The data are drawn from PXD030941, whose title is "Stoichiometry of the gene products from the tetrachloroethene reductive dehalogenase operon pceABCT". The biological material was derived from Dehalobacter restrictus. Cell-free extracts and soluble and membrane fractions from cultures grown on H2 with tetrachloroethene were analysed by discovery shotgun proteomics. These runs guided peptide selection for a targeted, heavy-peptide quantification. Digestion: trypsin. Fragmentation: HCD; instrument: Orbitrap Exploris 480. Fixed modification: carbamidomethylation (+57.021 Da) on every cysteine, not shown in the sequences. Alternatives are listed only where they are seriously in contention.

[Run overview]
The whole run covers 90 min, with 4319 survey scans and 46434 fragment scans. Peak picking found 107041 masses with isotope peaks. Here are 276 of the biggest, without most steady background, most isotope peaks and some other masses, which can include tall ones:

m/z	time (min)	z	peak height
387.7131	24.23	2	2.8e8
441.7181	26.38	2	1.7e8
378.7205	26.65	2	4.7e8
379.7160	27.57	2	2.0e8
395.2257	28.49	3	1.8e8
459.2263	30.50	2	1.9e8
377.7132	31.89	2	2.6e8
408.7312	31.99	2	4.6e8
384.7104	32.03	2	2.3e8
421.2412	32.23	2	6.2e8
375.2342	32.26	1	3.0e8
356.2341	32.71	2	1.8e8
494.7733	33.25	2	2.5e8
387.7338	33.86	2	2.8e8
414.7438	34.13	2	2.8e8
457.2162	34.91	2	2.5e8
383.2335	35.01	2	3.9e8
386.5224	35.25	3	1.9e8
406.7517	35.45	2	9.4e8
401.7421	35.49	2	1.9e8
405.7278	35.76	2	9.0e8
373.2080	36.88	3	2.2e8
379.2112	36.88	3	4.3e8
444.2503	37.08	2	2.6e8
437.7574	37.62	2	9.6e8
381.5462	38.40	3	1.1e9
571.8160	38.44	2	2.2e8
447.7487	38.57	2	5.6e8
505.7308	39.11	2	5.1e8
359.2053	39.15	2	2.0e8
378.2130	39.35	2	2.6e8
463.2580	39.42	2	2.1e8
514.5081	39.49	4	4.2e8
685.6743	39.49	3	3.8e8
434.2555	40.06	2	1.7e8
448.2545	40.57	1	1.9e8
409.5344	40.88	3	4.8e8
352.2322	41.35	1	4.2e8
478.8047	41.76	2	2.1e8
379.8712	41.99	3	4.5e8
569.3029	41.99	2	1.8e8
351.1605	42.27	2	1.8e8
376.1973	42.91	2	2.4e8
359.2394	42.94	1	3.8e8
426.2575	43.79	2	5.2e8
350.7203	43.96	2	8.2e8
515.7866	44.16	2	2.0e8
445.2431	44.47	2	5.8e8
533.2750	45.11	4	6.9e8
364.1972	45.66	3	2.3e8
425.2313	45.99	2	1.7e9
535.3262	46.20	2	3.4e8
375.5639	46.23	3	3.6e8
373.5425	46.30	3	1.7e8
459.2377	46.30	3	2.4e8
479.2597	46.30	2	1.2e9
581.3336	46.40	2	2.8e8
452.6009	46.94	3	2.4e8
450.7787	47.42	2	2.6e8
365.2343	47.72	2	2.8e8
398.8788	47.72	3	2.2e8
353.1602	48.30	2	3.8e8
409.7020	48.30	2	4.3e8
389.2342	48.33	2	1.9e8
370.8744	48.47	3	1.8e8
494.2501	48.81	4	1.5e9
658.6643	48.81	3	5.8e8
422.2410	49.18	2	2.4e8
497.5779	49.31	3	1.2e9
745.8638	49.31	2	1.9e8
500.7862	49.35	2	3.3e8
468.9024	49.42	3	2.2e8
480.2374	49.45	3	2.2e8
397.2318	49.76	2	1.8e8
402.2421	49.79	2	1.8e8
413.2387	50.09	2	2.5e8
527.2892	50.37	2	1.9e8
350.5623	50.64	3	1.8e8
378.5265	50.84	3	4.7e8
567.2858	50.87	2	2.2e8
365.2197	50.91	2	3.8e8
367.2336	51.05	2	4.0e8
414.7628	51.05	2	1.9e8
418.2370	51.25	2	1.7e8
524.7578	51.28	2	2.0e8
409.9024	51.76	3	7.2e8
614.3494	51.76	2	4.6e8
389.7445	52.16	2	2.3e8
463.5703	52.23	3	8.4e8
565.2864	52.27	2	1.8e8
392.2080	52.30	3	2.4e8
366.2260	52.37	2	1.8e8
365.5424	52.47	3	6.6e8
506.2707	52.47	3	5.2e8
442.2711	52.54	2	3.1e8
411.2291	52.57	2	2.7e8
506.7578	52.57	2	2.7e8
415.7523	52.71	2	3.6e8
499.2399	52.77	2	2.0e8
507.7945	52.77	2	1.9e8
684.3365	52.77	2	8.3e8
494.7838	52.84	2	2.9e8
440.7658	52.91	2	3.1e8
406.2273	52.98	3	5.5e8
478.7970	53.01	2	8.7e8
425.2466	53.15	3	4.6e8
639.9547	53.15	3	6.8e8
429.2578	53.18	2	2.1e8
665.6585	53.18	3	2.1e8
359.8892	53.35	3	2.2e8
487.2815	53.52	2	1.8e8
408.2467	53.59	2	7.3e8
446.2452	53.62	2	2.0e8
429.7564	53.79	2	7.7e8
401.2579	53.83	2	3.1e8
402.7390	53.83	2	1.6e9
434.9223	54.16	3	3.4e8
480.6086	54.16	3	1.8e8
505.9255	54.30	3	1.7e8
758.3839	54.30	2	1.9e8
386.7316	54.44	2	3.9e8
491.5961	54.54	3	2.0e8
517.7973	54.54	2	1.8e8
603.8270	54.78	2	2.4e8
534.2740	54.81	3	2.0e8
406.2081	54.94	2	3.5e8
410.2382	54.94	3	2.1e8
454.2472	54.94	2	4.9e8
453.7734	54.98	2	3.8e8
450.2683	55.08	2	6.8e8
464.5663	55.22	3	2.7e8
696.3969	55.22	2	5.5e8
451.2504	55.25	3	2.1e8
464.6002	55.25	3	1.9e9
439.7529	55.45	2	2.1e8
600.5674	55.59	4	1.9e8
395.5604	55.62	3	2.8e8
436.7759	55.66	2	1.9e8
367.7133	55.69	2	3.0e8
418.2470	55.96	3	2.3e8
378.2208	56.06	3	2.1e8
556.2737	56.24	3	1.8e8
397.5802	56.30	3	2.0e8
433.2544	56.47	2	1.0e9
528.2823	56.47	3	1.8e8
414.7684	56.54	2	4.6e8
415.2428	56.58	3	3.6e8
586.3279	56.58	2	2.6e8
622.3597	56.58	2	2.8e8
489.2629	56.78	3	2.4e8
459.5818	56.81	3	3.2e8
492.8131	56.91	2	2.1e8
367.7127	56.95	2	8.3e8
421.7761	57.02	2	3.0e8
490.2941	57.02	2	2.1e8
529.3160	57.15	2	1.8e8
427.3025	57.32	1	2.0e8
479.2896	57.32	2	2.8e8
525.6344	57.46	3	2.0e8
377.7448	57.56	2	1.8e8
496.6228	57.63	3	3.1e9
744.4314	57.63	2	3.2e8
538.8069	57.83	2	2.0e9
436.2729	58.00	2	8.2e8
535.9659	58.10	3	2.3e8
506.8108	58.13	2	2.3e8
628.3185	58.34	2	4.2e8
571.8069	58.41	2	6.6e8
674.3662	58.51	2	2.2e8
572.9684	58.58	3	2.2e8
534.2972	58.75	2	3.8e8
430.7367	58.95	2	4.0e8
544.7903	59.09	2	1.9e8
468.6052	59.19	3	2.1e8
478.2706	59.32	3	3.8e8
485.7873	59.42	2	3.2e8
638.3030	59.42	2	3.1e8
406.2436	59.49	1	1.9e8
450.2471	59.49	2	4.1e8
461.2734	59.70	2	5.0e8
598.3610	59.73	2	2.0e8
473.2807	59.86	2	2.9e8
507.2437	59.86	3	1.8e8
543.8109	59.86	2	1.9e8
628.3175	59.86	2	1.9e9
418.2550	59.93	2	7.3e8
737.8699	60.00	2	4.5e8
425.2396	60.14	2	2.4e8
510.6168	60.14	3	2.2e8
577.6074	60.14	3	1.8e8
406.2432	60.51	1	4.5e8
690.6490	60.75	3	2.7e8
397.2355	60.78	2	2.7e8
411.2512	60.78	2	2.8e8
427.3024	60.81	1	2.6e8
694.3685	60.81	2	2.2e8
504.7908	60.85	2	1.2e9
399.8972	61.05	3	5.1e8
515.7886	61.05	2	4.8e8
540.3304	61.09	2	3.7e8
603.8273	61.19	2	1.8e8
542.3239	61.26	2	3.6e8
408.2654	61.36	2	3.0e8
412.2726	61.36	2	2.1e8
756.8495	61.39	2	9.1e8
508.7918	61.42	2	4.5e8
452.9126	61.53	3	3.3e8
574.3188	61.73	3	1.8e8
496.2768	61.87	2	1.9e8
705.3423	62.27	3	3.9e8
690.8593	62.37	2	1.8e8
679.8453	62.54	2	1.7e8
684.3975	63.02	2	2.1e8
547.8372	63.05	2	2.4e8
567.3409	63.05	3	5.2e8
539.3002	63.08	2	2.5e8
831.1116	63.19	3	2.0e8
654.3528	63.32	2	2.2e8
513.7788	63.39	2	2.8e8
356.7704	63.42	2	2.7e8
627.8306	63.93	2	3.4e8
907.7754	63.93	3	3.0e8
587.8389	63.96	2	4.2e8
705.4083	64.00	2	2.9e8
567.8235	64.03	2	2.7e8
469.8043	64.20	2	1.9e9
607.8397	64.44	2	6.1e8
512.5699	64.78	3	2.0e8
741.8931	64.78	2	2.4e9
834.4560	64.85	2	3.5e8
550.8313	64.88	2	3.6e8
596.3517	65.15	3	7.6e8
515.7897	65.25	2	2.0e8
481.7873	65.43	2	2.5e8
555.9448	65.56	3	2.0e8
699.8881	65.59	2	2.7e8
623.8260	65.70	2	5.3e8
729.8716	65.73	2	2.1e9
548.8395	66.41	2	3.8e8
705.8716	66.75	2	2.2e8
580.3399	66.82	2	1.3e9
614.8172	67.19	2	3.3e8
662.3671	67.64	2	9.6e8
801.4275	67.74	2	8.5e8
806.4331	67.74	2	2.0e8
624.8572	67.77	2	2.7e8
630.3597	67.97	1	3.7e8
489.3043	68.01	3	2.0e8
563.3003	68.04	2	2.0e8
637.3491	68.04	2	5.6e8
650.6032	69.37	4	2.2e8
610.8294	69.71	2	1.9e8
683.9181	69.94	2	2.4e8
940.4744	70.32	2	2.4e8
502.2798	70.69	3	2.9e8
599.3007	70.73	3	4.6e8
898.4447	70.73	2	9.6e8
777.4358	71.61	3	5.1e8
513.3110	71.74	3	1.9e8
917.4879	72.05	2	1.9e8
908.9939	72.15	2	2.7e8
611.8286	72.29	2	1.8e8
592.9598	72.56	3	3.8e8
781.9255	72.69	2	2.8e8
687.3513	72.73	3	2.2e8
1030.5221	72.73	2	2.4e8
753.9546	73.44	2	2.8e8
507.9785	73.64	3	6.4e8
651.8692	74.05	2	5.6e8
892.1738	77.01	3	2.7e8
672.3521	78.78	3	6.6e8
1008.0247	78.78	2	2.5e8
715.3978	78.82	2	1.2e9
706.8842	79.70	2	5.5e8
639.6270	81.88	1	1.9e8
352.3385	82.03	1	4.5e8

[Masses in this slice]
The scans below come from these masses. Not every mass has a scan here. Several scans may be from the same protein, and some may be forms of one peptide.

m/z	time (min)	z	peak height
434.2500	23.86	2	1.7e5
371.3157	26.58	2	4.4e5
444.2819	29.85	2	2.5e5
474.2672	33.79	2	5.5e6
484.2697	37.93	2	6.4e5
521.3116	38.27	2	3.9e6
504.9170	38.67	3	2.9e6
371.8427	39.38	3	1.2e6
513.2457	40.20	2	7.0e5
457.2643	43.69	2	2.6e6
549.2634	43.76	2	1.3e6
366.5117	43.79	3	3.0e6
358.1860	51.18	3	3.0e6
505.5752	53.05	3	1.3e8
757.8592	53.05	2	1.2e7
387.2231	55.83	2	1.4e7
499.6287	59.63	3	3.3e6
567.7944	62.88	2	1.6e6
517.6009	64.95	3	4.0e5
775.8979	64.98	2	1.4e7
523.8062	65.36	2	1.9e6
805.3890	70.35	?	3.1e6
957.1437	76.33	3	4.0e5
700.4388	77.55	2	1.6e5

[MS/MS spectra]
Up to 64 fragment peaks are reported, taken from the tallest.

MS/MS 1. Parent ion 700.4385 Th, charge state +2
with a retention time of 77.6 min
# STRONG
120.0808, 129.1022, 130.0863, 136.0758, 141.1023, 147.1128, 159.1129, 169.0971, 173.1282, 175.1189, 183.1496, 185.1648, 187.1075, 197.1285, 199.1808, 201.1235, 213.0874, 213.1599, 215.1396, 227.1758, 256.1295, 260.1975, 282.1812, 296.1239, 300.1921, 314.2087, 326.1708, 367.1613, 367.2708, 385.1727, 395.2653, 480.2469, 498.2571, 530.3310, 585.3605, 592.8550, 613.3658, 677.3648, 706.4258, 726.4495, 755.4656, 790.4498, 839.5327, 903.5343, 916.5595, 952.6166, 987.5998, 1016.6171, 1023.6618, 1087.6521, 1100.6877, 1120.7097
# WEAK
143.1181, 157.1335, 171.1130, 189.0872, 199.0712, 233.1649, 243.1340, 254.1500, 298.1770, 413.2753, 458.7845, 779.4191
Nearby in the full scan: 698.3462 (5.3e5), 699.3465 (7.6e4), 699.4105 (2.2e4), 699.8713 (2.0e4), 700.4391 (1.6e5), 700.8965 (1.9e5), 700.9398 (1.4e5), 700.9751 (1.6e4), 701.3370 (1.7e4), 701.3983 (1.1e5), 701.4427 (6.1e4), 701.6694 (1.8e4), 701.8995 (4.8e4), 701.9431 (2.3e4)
Ions assigned: 175.12: y1; 706.43: y6; 916.56: y8; 458.78: y8++; 987.60: y9; 1100.69: y10; 187.11: b2; 300.19: b3; 413.28: b4; 169.10: b2-H2O; 282.18: b3-H2O; 395.27: b4-H2O; 159.11: a2; 136.08: immonium Y
First choice: SVILAPLYALIAR
Confidence in the match: 0.90
Could also be: none
Probable second peptide in the scan: ESPALIIM(ox)ELLR, charge 2, m/z 700.90; its peaks: 385.17: b4; 498.26: b5; 530.33: y4; 677.36: y5; 790.45: y6; 903.53: y7; 1016.62: y8; 1087.65: y9

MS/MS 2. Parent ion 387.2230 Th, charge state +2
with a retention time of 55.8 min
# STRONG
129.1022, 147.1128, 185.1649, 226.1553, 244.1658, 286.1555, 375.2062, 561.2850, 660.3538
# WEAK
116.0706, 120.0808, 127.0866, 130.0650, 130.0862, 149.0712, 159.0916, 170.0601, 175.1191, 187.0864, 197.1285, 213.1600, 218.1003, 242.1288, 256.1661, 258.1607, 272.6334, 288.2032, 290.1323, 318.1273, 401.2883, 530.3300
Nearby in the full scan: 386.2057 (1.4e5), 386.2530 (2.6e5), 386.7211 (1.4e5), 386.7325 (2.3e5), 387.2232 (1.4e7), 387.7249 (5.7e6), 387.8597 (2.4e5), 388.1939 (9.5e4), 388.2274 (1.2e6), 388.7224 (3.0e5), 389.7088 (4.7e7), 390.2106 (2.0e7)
Ions assigned: none
First choice: not identified

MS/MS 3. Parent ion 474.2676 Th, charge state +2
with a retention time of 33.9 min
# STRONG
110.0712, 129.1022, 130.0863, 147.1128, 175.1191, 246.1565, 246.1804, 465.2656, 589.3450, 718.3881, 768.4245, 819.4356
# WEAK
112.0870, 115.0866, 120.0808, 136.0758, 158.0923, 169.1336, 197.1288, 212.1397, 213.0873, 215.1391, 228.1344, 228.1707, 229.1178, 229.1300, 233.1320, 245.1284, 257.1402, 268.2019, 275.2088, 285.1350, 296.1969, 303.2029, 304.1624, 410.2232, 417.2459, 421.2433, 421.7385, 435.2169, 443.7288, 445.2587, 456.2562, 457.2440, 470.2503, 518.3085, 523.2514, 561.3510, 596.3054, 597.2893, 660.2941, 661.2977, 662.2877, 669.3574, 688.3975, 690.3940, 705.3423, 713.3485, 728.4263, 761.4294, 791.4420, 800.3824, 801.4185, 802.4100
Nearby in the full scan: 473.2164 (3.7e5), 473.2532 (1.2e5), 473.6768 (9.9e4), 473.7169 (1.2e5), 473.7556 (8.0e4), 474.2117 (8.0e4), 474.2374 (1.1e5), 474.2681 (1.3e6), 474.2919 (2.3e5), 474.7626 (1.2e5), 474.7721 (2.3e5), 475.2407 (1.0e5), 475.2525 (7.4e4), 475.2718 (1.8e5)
Ions assigned: none
First choice: none found

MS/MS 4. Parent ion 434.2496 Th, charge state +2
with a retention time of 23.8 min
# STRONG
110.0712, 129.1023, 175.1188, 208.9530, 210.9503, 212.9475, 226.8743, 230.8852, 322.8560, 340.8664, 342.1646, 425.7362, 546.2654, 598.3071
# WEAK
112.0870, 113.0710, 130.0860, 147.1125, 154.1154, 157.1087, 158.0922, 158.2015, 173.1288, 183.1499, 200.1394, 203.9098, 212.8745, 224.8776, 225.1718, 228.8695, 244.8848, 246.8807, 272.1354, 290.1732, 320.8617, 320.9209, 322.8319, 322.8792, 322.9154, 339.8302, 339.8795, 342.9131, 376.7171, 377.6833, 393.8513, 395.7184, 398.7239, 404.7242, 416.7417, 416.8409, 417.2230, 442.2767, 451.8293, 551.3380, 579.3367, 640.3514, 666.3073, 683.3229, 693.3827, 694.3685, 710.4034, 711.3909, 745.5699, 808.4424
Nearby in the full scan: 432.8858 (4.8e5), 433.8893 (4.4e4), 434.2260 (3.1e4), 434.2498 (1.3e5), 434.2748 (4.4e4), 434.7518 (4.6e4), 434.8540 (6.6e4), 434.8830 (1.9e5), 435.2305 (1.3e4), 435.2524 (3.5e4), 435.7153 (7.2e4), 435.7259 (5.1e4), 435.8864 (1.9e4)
Ions assigned: 175.12: y1; 598.31: y5; 711.39: y6; 442.28: b4; 579.34: b5; 290.17: b5++; 693.38: b6; 157.11: y1-H2O; 158.09: y1-NH3; 272.14: y2-NH3; 694.37: y6-NH3; 551.34: a5; 425.74: p-NH3++; 110.07: immonium H; 112.09: immonium R-NH3
First choice: RLTAHNR
Confidence in the match: 0.98
Could also be: none

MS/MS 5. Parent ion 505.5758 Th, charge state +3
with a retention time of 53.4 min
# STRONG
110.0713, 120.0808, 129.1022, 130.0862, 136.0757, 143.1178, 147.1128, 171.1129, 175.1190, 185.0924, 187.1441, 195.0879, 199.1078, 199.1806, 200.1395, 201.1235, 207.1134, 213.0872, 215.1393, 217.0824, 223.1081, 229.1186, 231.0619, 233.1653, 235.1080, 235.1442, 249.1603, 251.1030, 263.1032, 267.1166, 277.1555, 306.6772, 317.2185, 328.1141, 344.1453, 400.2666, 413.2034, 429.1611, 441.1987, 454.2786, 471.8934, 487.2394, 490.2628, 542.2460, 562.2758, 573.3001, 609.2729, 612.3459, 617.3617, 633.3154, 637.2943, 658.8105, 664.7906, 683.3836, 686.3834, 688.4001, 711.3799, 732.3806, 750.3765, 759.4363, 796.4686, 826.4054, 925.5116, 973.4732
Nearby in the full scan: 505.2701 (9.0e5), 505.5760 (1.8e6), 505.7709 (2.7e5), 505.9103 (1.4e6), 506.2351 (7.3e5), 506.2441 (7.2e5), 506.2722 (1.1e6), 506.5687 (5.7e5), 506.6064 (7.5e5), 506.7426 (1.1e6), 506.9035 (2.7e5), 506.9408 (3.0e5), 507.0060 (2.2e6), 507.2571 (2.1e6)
Ions assigned: 147.11: y1; 317.22: y3; 454.28: y4; 711.38: y6; 826.41: y7; 973.47: y8; 487.24: y8++; 658.81: y11++; 471.89: y12+++; 199.11: b2; 429.16: b4; 542.25: b5; 129.10: y1-H2O; 130.09: y1-NH3; 171.11: a2; 328.11: int. PDD; 344.15: int. DDI; 441.20: int. PDDI; 110.07: immonium H; 120.08: immonium F
First choice: TPDDIFDEQHGLK
Confidence in the match: 0.99
Could also be: none
Probable second peptide in the scan: VYTDLELAPDKPR, charge 3, m/z 506.27; its peaks: 175.12: y1; 400.27: y3; 612.35: y5; 683.38: y6; 796.47: y7; 925.51: y8

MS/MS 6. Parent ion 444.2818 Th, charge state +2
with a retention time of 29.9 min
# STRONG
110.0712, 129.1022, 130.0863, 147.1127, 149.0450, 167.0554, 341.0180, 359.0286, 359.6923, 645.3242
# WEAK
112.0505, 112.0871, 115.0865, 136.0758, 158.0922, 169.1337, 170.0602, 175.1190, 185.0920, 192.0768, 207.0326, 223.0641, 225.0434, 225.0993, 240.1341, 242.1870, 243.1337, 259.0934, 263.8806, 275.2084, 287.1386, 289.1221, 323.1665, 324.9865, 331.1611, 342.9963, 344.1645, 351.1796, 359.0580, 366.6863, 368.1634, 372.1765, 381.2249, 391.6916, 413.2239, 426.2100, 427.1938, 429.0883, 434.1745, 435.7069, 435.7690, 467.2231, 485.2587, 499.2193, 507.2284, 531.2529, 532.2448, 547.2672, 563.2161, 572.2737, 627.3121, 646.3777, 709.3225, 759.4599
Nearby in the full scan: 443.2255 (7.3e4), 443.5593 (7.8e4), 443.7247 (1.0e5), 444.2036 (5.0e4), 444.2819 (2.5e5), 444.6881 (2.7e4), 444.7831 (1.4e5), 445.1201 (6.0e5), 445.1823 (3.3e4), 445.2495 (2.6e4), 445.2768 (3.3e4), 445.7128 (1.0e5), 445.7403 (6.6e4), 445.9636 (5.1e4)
Ions assigned: 147.11: y1; 275.21: y2; 646.38: y5; 759.46: y6; 242.19: b2; 129.10: y1-H2O; 130.09: y1-NH3; 435.77: p-NH3++
First choice: KLEELKK
Confidence in the match: 0.45
Could also be: KIEELKK (0.45)

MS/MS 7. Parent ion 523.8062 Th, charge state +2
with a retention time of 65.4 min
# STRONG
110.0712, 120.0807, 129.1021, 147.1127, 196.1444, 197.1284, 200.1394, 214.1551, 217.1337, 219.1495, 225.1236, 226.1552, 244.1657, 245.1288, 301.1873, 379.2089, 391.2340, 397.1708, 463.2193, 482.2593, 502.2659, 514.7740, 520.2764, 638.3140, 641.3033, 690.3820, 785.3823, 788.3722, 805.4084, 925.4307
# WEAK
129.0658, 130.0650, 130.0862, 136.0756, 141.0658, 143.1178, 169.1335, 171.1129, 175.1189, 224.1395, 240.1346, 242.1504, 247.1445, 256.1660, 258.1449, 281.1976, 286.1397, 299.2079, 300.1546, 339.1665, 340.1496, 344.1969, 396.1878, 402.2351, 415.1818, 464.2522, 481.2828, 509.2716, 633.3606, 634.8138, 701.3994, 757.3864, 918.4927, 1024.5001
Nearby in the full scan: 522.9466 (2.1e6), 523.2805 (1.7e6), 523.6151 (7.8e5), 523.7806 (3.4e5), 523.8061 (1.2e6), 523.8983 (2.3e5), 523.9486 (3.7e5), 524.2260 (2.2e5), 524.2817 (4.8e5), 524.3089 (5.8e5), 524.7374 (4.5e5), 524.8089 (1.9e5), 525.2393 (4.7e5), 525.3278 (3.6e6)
Ions assigned: 147.11: y1; 301.19: y3; 402.24: y4; 701.40: y6; 247.14: b2; 129.10: y1-H2O; 130.09: y1-NH3; 219.15: a2; 120.08: immonium F
First choice: VFVWLTPGK
Confidence in the match: 0.80
Could also be: none
Probable second peptide in the scan: AKVPFVHFFDGFR, charge 3, m/z 522.95; its peaks: 175.12: y1; 200.14: b2; 299.21: b3; 379.21: y3; 641.30: y5; 788.37: y6; 925.43: y7; 1024.50: y8

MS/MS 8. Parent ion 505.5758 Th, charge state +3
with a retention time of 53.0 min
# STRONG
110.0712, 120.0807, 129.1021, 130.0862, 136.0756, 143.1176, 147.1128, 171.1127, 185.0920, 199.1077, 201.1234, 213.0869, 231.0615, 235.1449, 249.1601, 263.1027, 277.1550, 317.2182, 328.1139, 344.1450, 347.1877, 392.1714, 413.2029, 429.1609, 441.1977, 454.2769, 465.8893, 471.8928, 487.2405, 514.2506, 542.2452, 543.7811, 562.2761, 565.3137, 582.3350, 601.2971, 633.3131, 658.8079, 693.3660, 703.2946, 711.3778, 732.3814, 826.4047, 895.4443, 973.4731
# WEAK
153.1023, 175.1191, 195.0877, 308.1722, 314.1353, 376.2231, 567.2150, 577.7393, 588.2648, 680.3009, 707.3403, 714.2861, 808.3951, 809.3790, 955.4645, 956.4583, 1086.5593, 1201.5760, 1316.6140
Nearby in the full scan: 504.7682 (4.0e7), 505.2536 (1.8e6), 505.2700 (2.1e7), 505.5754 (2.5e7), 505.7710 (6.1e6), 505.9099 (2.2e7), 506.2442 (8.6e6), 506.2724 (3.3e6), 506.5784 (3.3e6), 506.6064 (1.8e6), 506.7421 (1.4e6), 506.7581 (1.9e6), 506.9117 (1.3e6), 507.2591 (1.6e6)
Same precursor as scan 5 and at about the same time. Recurring here: scan 5's y3, y4, y6, y7, y8, y8++, y11++ and y12+++.
Ions assigned: 147.11: y1; 317.22: y3; 454.28: y4; 582.34: y5; 711.38: y6; 826.40: y7; 973.47: y8; 487.24: y8++; 1086.56: y9; 543.78: y9++; 1201.58: y10; 601.30: y10++; 1316.61: y11; 658.81: y11++; 707.34: y12++; 471.89: y12+++; 199.11: b2; 314.14: b3; 429.16: b4; 542.25: b5; 129.10: y1-H2O; 130.09: y1-NH3; 565.31: y5-NH3; 693.37: y6-H2O; 347.19: y6-H2O++; 808.40: y7-H2O; 809.38: y7-NH3; 955.46: y8-H2O; 171.11: a2; 514.25: a5; 185.09: int. PD-CO; 195.09: int. HG; 213.09: int. PD; 231.06: int. DD; 263.10: int. FD; 308.17: int. HGL; 328.11: int. PDD; 344.15: int. DDI; 441.20: int. PDDI; 588.26: int. PDDIF; 703.29: int. PDDIFD; 110.07: immonium H; 120.08: immonium F
First choice: TPDDIFDEQHGLK
Confidence in the match: 0.99
Could also be: none

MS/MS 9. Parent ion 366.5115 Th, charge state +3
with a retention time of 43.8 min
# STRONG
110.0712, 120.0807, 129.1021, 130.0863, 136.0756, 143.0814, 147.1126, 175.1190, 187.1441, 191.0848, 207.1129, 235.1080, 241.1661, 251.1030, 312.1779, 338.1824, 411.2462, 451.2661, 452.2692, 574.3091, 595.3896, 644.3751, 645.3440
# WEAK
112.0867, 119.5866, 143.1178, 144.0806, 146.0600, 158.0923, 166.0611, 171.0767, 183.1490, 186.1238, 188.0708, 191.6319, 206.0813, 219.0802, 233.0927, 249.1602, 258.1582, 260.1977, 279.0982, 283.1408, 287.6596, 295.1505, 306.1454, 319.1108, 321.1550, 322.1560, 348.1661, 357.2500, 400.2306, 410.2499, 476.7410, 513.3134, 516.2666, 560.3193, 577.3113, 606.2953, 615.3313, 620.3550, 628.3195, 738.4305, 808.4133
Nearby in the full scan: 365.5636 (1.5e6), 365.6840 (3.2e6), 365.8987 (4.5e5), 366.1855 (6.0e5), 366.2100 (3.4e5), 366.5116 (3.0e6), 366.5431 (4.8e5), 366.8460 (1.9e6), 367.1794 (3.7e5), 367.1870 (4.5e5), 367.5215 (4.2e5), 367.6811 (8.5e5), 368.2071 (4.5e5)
Ions assigned: 175.12: y1; 312.18: y2; 411.25: y3; 574.31: y4; 287.66: y4++; 645.34: y5; 808.41: y6; 219.08: b2; 158.09: y1-NH3; 295.15: y2-NH3; 628.32: y5-NH3; 191.08: a2; 306.15: int. AYA; 110.07: immonium H; 112.09: immonium R-NH3; 136.08: immonium Y
First choice: SMAYAYVHR
Confidence in the match: 0.99
Could also be: none

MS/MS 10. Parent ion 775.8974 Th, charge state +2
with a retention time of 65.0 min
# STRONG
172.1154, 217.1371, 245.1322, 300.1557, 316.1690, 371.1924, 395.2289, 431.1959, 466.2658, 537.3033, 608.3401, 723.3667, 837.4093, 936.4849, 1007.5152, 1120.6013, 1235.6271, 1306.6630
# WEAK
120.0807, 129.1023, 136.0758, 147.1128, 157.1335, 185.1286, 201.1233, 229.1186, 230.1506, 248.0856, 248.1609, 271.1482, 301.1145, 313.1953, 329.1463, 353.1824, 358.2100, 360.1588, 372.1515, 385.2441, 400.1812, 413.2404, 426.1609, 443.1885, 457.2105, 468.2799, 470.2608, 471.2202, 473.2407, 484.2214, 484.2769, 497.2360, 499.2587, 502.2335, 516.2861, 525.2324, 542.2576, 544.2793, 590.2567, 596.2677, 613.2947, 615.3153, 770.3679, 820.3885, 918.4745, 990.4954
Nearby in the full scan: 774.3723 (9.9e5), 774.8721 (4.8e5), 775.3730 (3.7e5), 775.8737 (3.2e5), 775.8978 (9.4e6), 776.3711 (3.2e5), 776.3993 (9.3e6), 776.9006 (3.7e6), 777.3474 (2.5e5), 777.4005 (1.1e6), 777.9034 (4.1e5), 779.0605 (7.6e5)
Ions assigned: 147.11: y1; 248.16: y2; 395.23: y3; 466.27: y4; 537.30: y5; 608.34: y6; 723.37: y7; 837.41: y8; 936.48: y9; 1007.52: y10; 1120.60: y11; 1235.63: y12; 1306.66: y13; 245.13: b2; 316.17: b3; 431.20: b4; 544.28: b5; 615.32: b6; 129.10: y1-H2O; 230.15: y2-H2O; 353.18: y7-H2O++; 820.39: y8-NH3; 918.47: y9-H2O; 990.50: y10-NH3; 217.14: a2; 516.29: a5; 157.13: int. LA-CO; 185.13: int. LA; 201.12: int. DL-CO; 229.12: int. DL; 300.16: int. LAD; 301.11: int. NDA; 329.15: int. VND; 371.19: int. ADLA; 372.15: int. NDAA; 400.18: int. AVND; 413.24: int. LADL; 120.08: immonium F
First choice: MLADLAVNDAAAFTK
Confidence in the match: 0.99
Could also be: none

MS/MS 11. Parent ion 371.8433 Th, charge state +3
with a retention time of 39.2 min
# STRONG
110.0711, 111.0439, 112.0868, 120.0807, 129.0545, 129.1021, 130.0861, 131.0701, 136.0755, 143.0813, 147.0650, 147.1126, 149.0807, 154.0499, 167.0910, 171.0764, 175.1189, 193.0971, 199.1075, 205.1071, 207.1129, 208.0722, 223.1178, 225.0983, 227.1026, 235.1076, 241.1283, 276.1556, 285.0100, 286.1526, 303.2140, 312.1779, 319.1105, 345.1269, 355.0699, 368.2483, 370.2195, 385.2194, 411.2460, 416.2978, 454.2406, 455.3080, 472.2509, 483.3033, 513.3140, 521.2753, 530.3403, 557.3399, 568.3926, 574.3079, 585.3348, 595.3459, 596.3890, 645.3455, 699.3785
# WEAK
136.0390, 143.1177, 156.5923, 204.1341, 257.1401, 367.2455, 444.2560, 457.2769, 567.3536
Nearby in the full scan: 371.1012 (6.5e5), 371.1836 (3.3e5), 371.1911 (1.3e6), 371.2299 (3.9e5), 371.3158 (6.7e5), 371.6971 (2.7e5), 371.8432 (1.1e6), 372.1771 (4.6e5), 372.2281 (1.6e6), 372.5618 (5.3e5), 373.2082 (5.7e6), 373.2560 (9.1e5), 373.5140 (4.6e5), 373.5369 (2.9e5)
Compared with scan 9, this peptide measures about 16.00 Da heavier. Recurring here: that scan's y1, y2, y3, y4 and y5.
Ions assigned: 175.12: y1; 312.18: y2; 156.59: y2++; 411.25: y3; 574.31: y4; 645.35: y5; 171.08: b2-CH4SO; 110.07: immonium H; 112.09: immonium R-NH3; 136.08: immonium Y
First choice: SM(ox)AYAYVHR
Confidence in the match: 0.99
Could also be: none
Probable second peptide in the scan: REVSLNIKR, charge 3, m/z 372.23; its peaks: 286.15: b2; 303.21: y2; 385.22: b3; 416.30: y3; 472.25: b4; 530.34: y4; 585.33: b5; 699.38: b6

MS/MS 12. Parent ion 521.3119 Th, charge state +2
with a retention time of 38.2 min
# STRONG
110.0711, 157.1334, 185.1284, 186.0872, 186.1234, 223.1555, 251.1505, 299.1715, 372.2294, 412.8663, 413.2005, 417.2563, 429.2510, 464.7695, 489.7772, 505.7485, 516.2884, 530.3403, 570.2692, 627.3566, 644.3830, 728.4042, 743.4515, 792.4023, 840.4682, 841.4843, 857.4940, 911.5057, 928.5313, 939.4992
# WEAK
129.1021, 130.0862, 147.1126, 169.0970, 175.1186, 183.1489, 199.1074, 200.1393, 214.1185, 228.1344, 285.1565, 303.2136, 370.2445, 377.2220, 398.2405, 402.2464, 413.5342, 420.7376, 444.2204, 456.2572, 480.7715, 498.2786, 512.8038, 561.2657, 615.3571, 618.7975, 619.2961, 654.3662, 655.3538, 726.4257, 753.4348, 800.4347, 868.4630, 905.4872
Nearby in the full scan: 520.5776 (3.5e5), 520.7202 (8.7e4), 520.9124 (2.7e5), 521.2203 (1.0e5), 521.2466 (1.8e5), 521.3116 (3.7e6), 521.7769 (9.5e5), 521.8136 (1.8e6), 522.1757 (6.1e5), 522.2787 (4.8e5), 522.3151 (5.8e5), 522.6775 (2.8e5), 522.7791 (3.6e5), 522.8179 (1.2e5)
Ions assigned: 147.11: y1; 303.21: y2; 417.26: y3; 530.34: y4; 644.38: y5; 743.45: y6; 372.23: y6++; 857.49: y7; 429.25: y7++; 928.53: y8; 464.77: y8++; 185.13: b2; 299.17: b3; 398.24: b4; 129.10: y1-H2O; 130.09: y1-NH3; 627.36: y5-NH3; 726.43: y6-NH3; 840.47: y7-NH3; 420.74: y7-NH3++; 911.51: y8-NH3; 456.26: y8-NH3++; 157.13: a2; 370.24: a4; 186.09: int. AN; 186.12: int. NV-CO; 200.14: int. NI-CO; 214.12: int. NV; 228.13: int. NI; 285.16: int. ANV; 498.28: int. NINR
First choice: LANVNINRK
Confidence in the match: 0.99
Could also be: none

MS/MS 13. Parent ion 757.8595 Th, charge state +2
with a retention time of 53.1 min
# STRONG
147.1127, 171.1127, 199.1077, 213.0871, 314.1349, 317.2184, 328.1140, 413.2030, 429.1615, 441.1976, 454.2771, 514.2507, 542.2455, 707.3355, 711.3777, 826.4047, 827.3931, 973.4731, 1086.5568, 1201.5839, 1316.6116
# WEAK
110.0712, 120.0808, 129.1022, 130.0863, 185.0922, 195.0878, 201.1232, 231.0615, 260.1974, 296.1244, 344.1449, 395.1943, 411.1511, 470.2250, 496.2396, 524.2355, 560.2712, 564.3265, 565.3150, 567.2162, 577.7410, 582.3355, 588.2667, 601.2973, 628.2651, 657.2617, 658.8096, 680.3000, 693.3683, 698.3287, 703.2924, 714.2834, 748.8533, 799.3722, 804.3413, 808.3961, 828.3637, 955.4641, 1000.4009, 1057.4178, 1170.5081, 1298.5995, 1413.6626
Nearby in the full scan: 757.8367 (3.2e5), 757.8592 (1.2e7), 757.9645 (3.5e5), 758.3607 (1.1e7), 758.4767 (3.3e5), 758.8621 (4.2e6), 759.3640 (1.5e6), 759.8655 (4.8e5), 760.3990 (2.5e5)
Same neutral mass as scan 5, in a different charge state and at about the same time. The peaks in common include scan 5's b5, y1, y3, y4, y6, y7, y8 and y11++.
Ions assigned: 147.11: y1; 260.20: y2; 317.22: y3; 454.28: y4; 582.34: y5; 711.38: y6; 826.40: y7; 973.47: y8; 1086.56: y9; 1201.58: y10; 601.30: y10++; 1316.61: y11; 658.81: y11++; 1413.66: y12; 707.34: y12++; 199.11: b2; 314.13: b3; 429.16: b4; 542.25: b5; 804.34: b7; 628.27: b11++; 129.10: y1-H2O; 130.09: y1-NH3; 565.32: y5-NH3; 693.37: y6-H2O; 808.40: y7-H2O; 955.46: y8-H2O; 1298.60: y11-H2O; 698.33: y12-H2O++; 296.12: b3-H2O; 411.15: b4-H2O; 524.24: b5-H2O; 171.11: a2; 514.25: a5; 748.85: p-H2O++; 185.09: int. PD-CO; 195.09: int. HG; 213.09: int. PD; 231.06: int. DD; 328.11: int. PDD; 344.14: int. DDI; 441.20: int. PDDI; 588.27: int. PDDIF; 703.29: int. PDDIFD; 110.07: immonium H; 120.08: immonium F
First choice: TPDDIFDEQHGLK
Confidence in the match: 0.99
Could also be: none

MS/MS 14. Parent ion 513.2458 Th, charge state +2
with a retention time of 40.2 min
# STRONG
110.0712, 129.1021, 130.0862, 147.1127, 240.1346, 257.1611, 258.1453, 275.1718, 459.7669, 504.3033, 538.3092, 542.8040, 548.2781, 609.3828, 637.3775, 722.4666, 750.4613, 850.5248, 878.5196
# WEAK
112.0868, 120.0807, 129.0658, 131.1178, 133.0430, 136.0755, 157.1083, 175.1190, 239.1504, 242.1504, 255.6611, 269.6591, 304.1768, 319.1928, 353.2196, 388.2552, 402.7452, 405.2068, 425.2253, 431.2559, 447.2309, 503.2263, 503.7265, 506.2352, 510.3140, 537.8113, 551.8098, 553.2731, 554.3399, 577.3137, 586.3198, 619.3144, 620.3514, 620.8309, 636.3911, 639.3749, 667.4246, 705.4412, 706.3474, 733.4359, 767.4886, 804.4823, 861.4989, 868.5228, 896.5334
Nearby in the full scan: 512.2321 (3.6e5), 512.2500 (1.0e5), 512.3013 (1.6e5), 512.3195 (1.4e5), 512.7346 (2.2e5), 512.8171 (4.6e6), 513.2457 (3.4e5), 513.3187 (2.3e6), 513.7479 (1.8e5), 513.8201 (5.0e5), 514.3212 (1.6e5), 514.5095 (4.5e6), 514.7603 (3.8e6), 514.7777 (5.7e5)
Ions assigned: 175.12: y1; 553.27: y4; 157.11: y1-H2O; 112.09: immonium R-NH3; 136.08: immonium Y
First choice: MNNITYNR
Confidence in the match: 0.90
Could also be: none
Probable second peptide in the scan: RPNGLVIQK, charge 2, m/z 512.82; its peaks: 147.11: y1; 275.17: y2; 388.26: y3; 425.23: b4; 538.31: b5; 637.38: b6; 750.46: b7; 868.52: y8; 878.52: b8

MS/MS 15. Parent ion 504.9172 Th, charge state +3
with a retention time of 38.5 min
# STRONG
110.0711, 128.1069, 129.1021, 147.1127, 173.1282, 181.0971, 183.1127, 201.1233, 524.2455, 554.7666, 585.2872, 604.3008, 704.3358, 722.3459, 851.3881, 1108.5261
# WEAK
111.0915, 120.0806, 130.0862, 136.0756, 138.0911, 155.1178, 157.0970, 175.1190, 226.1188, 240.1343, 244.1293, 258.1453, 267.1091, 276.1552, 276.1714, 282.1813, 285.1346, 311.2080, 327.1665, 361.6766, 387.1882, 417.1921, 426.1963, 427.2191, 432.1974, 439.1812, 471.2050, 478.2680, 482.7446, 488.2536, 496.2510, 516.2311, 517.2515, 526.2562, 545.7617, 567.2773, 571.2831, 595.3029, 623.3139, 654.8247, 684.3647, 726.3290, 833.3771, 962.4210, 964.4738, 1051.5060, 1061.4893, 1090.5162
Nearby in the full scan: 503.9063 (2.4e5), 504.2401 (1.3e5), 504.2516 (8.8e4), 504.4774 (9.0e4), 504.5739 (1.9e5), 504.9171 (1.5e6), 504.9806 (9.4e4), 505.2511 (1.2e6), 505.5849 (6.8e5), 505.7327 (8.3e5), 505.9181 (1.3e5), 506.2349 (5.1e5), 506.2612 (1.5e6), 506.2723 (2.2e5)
Ions assigned: none
First choice: not identified

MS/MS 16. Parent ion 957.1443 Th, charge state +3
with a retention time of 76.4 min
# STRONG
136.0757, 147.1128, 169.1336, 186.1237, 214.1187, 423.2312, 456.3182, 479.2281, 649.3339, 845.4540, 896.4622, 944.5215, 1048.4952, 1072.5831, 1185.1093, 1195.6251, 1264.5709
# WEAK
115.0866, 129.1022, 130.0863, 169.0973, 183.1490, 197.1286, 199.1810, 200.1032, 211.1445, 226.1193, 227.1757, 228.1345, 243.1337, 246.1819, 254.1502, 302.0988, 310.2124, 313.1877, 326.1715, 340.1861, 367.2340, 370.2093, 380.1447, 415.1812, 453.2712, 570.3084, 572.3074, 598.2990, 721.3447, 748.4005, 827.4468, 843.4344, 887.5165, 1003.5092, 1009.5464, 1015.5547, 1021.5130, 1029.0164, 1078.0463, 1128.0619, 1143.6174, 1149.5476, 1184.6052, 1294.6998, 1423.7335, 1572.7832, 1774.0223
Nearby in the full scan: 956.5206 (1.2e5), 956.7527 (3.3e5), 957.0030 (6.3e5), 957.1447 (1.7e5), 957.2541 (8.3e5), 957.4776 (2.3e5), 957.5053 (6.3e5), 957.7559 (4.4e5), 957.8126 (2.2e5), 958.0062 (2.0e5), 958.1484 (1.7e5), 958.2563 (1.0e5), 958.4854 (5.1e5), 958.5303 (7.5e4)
Ions assigned: 147.11: y1; 1048.50: y9; 1149.55: y10; 1264.57: y11; 1003.51: b9; 129.10: y1-H2O; 130.09: y1-NH3; 136.08: immonium Y
First choice: QFTEVLEGVVINYIDTPDGDQFEIK
Confidence in the match: 0.60
Could also be: none

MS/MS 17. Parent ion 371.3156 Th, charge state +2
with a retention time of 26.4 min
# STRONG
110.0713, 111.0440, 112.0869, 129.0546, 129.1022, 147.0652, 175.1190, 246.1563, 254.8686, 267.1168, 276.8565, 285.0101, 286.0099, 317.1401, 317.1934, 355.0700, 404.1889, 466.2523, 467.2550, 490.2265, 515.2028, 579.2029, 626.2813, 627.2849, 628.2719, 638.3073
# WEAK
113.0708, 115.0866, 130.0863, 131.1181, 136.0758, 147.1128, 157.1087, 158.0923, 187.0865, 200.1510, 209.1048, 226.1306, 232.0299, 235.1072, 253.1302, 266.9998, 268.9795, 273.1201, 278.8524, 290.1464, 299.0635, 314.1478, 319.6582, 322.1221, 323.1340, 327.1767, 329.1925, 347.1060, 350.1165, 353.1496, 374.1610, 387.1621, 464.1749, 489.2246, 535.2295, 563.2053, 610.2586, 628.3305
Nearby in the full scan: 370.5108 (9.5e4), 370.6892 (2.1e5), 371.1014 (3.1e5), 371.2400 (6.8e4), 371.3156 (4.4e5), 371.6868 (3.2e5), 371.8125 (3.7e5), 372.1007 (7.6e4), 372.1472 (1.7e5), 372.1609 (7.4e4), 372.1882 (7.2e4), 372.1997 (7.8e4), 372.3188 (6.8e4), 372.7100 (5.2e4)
Ions assigned: none
First choice: no reliable match

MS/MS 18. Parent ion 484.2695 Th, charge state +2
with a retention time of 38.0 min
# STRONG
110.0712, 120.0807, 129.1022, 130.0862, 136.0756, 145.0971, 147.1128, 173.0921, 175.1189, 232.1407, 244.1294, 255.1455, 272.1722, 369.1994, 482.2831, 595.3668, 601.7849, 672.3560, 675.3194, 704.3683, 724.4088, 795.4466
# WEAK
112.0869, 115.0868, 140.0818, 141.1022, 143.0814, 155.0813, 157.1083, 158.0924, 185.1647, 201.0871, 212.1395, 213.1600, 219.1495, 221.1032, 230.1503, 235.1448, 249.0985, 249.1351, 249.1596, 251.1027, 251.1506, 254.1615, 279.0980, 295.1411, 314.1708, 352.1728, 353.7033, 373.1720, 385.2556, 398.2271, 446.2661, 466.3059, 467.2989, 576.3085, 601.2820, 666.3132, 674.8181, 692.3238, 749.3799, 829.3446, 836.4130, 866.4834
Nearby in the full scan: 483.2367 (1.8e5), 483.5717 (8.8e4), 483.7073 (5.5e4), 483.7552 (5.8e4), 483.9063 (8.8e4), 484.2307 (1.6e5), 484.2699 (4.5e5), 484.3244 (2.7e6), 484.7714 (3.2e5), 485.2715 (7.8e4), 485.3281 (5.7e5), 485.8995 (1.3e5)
Ions assigned: 175.12: y1; 232.14: y2; 369.20: y3; 482.28: y4; 595.37: y5; 724.41: y6; 795.45: y7; 398.23: y7++; 866.48: y8; 173.09: b2; 244.13: b3; 373.17: b4; 157.11: y1-H2O; 158.09: y1-NH3; 352.17: y3-NH3; 353.70: y6-H2O++; 155.08: b2-H2O; 145.10: a2; 115.09: int. AA-CO; 143.08: int. AA; 201.09: int. AE; 251.15: int. IH; 314.17: int. AEI; 110.07: immonium H; 112.09: immonium R-NH3
First choice: TAAEIIHGR
Confidence in the match: 0.99
Could also be: none

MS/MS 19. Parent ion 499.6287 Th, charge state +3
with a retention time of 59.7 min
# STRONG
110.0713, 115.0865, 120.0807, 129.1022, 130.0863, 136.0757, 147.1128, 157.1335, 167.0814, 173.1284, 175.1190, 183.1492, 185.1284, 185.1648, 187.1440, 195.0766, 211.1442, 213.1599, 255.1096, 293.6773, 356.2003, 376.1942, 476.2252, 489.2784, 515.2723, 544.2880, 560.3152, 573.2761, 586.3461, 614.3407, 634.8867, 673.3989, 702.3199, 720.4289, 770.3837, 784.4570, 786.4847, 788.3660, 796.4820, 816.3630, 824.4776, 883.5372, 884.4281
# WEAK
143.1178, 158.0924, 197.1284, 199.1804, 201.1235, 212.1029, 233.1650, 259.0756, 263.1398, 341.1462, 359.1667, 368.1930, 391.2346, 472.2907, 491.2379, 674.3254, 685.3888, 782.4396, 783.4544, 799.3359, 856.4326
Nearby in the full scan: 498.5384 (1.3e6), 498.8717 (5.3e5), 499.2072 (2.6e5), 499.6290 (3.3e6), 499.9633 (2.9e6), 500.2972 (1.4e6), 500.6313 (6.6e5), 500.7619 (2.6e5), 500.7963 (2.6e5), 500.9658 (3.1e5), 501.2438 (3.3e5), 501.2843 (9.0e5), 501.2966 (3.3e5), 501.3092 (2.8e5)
Ions assigned: none
First choice: unknown

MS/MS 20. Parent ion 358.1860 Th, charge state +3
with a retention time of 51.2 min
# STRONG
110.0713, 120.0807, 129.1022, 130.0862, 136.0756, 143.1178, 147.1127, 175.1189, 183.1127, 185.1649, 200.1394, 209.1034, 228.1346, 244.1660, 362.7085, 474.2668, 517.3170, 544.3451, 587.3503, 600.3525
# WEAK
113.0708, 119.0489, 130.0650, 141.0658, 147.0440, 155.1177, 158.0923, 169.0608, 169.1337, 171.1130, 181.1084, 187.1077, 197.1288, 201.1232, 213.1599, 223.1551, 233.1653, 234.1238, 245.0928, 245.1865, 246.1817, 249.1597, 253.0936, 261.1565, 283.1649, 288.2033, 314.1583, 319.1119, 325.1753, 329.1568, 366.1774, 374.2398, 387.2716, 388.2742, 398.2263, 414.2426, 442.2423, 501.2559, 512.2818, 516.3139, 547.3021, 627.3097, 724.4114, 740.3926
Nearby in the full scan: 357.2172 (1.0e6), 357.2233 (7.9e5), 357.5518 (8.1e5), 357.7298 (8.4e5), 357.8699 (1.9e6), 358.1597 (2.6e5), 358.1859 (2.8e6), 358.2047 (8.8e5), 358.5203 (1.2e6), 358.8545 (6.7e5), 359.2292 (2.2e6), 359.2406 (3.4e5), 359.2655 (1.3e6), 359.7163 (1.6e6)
Ions assigned: 147.11: y1; 512.28: y4; 627.31: y5; 314.16: y5++; 740.39: y6; 501.26: y8++; 129.10: y1-H2O; 130.09: y1-NH3; 169.06: b2-NH3; 158.09: a2; 110.07: immonium H; 120.08: immonium F
First choice: ANFLDHIDK
Confidence in the match: 0.99
Could also be: none

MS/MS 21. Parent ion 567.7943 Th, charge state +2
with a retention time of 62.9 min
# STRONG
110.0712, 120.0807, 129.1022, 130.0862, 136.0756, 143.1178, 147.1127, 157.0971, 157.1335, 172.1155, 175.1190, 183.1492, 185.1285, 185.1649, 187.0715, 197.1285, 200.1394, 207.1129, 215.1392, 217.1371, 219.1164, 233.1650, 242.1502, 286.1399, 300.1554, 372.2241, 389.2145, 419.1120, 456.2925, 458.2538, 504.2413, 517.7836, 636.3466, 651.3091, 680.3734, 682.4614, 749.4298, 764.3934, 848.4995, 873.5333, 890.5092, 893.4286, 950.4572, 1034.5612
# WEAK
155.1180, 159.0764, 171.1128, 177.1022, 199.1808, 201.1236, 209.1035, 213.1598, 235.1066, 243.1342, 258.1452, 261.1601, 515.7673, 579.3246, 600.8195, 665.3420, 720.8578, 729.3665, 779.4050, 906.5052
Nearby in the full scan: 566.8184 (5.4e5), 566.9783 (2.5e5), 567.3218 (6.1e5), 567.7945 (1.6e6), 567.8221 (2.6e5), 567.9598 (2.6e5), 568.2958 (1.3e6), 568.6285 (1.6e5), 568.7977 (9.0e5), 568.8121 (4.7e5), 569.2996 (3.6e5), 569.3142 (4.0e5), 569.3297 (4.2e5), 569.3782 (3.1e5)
Ions assigned: 175.12: y1; 389.21: y3; 504.24: y4; 651.31: y5; 764.39: y6; 893.43: y7; 950.46: y8; 185.13: b2; 242.15: b3; 157.13: a2; 300.16: int. LGE; 120.08: immonium F
First choice: ALGELFDVDR
Confidence in the match: 0.99
Could also be: none

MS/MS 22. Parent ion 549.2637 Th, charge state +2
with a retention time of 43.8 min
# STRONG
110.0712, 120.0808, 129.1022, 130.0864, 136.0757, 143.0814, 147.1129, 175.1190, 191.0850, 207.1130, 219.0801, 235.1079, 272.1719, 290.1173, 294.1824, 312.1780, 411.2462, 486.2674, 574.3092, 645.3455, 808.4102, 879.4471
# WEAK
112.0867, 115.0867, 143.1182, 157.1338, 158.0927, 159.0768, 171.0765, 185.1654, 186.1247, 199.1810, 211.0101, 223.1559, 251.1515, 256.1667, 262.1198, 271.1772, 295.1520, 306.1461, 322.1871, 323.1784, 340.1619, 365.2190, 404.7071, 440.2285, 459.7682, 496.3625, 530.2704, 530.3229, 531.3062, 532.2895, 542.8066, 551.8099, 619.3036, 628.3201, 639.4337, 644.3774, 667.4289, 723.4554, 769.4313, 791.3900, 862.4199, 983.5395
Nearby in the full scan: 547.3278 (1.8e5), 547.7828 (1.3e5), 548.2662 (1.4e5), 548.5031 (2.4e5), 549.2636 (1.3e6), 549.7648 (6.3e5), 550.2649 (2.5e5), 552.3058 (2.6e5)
Same neutral mass as scan 9, at another charge and at about the same time. Recurring here: scan 9's b2, y1, y2, y3, y4, y5 and y6.
Ions assigned: 175.12: y1; 312.18: y2; 411.25: y3; 574.31: y4; 645.35: y5; 323.18: y5++; 808.41: y6; 404.71: y6++; 879.45: y7; 440.23: y7++; 219.08: b2; 290.12: b3; 158.09: y1-NH3; 295.15: y2-NH3; 628.32: y5-NH3; 791.39: y6-NH3; 862.42: y7-NH3; 191.09: a2; 262.12: a3; 207.11: int. AY-CO; 235.11: int. AY; 306.15: int. AYA; 110.07: immonium H; 112.09: immonium R-NH3; 136.08: immonium Y
First choice: SMAYAYVHR
Confidence in the match: 0.99
Could also be: none

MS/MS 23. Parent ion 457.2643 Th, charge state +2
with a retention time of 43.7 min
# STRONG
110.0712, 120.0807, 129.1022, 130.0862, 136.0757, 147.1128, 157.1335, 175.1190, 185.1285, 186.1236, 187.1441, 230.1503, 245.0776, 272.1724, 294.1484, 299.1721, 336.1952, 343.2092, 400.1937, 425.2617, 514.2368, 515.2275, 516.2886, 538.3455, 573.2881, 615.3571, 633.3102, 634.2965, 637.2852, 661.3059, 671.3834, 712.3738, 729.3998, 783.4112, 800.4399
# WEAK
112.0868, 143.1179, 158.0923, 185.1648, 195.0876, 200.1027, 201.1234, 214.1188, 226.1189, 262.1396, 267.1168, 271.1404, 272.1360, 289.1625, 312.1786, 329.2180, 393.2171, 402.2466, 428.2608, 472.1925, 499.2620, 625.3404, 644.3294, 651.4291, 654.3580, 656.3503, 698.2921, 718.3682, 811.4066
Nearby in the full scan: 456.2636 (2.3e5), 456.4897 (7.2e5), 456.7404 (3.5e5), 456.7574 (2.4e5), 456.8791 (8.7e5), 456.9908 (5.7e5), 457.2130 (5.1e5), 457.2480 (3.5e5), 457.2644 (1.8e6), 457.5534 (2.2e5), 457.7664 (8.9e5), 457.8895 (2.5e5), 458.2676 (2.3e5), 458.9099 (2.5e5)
Compared with scan 12, the neutral mass is about 128.10 Da lighter. Recurring here: scan 12's b2 and b3. Shifted by that mass: scan 12's y2 to 175.12 (y1 here), y3 to 289.16 (y2 here), y4 to 402.25 (y3 here), y5 to 516.29 (y4 here), y6 to 615.36 (y5 here).
Ions assigned: 175.12: y1; 289.16: y2; 402.25: y3; 516.29: y4; 615.36: y5; 729.40: y6; 800.44: y7; 185.13: b2; 299.17: b3; 158.09: y1-NH3; 272.14: y2-NH3; 499.26: y4-NH3; 712.37: y6-NH3; 783.41: y7-NH3; 157.13: a2; 112.09: immonium R-NH3
First choice: LANVNINR
Confidence in the match: 0.99
Could also be: none
Probable second peptide in the scan: RQDNFADEVM(ox)K, charge 3, m/z 456.88; its peaks: 147.11: y1; 294.15: y2; 393.22: y3; 400.19: b3; 514.24: b4; 637.29: y5; 661.31: b5

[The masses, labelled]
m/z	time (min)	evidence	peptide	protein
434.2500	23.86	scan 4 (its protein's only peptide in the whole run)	RLTAHNR	GIY-YIG nuclease family protein (A0A857DMV1) (rests on one peptide)
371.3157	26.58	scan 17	no label	-
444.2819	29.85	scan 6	KLEELKK (I or L uncertain)	-
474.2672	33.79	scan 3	no label	-
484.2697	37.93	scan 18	TAAEIIHGR	Cell filamentation protein Fic (A0A857DNL9)
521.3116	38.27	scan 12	LANVNINRK	rplT
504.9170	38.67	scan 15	no label	-
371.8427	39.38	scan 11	SM(ox)AYAYVHR	rplT
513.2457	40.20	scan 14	MNNITYNR	rplT
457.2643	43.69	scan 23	LANVNINR	rplT
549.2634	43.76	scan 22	SMAYAYVHR	rplT
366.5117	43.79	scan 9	SMAYAYVHR	rplT
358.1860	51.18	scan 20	ANFLDHIDK	Restriction endonuclease subunit R (A0A857DGA3)
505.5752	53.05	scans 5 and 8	TPDDIFDEQHGLK	Uncharacterized protein (A0A857DGE1)
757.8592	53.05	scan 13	TPDDIFDEQHGLK	Uncharacterized protein (A0A857DGE1)
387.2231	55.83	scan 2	no label	-
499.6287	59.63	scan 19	no label	-
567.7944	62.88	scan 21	ALGELFDVDR	Cell filamentation protein Fic (A0A857DNL9)
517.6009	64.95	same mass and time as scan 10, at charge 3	MLADLAVNDAAAFTK	rplT
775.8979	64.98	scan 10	MLADLAVNDAAAFTK	rplT
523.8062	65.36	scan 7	VFVWLTPGK (uncertain)	Restriction endonuclease subunit R (A0A857DGA3), if the peptide is right
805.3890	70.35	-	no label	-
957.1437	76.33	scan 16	QFTEVLEGVVINYIDTPDGDQFEIK (uncertain)	Uncharacterized protein (A0A857DGE1), if the peptide is right
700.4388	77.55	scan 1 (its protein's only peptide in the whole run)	SVILAPLYALIAR	YggT family protein (A0A857DIR2) (rests on one peptide)

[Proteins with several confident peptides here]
- Scans 9, 10, 11, 12, 14, 22 and 23: 5 peptides of Large ribosomal subunit protein bL20 (rplT, A0A857DGT7). These scans cover residues 42-50, 71-78 and 85-108 of its 128 residues.
- Scans 18 and 21: 2 peptides of Cell filamentation protein Fic (GQ588_10395, A0A857DNL9). These scans cover residues 40-49 and 201-209 of its 340 residues.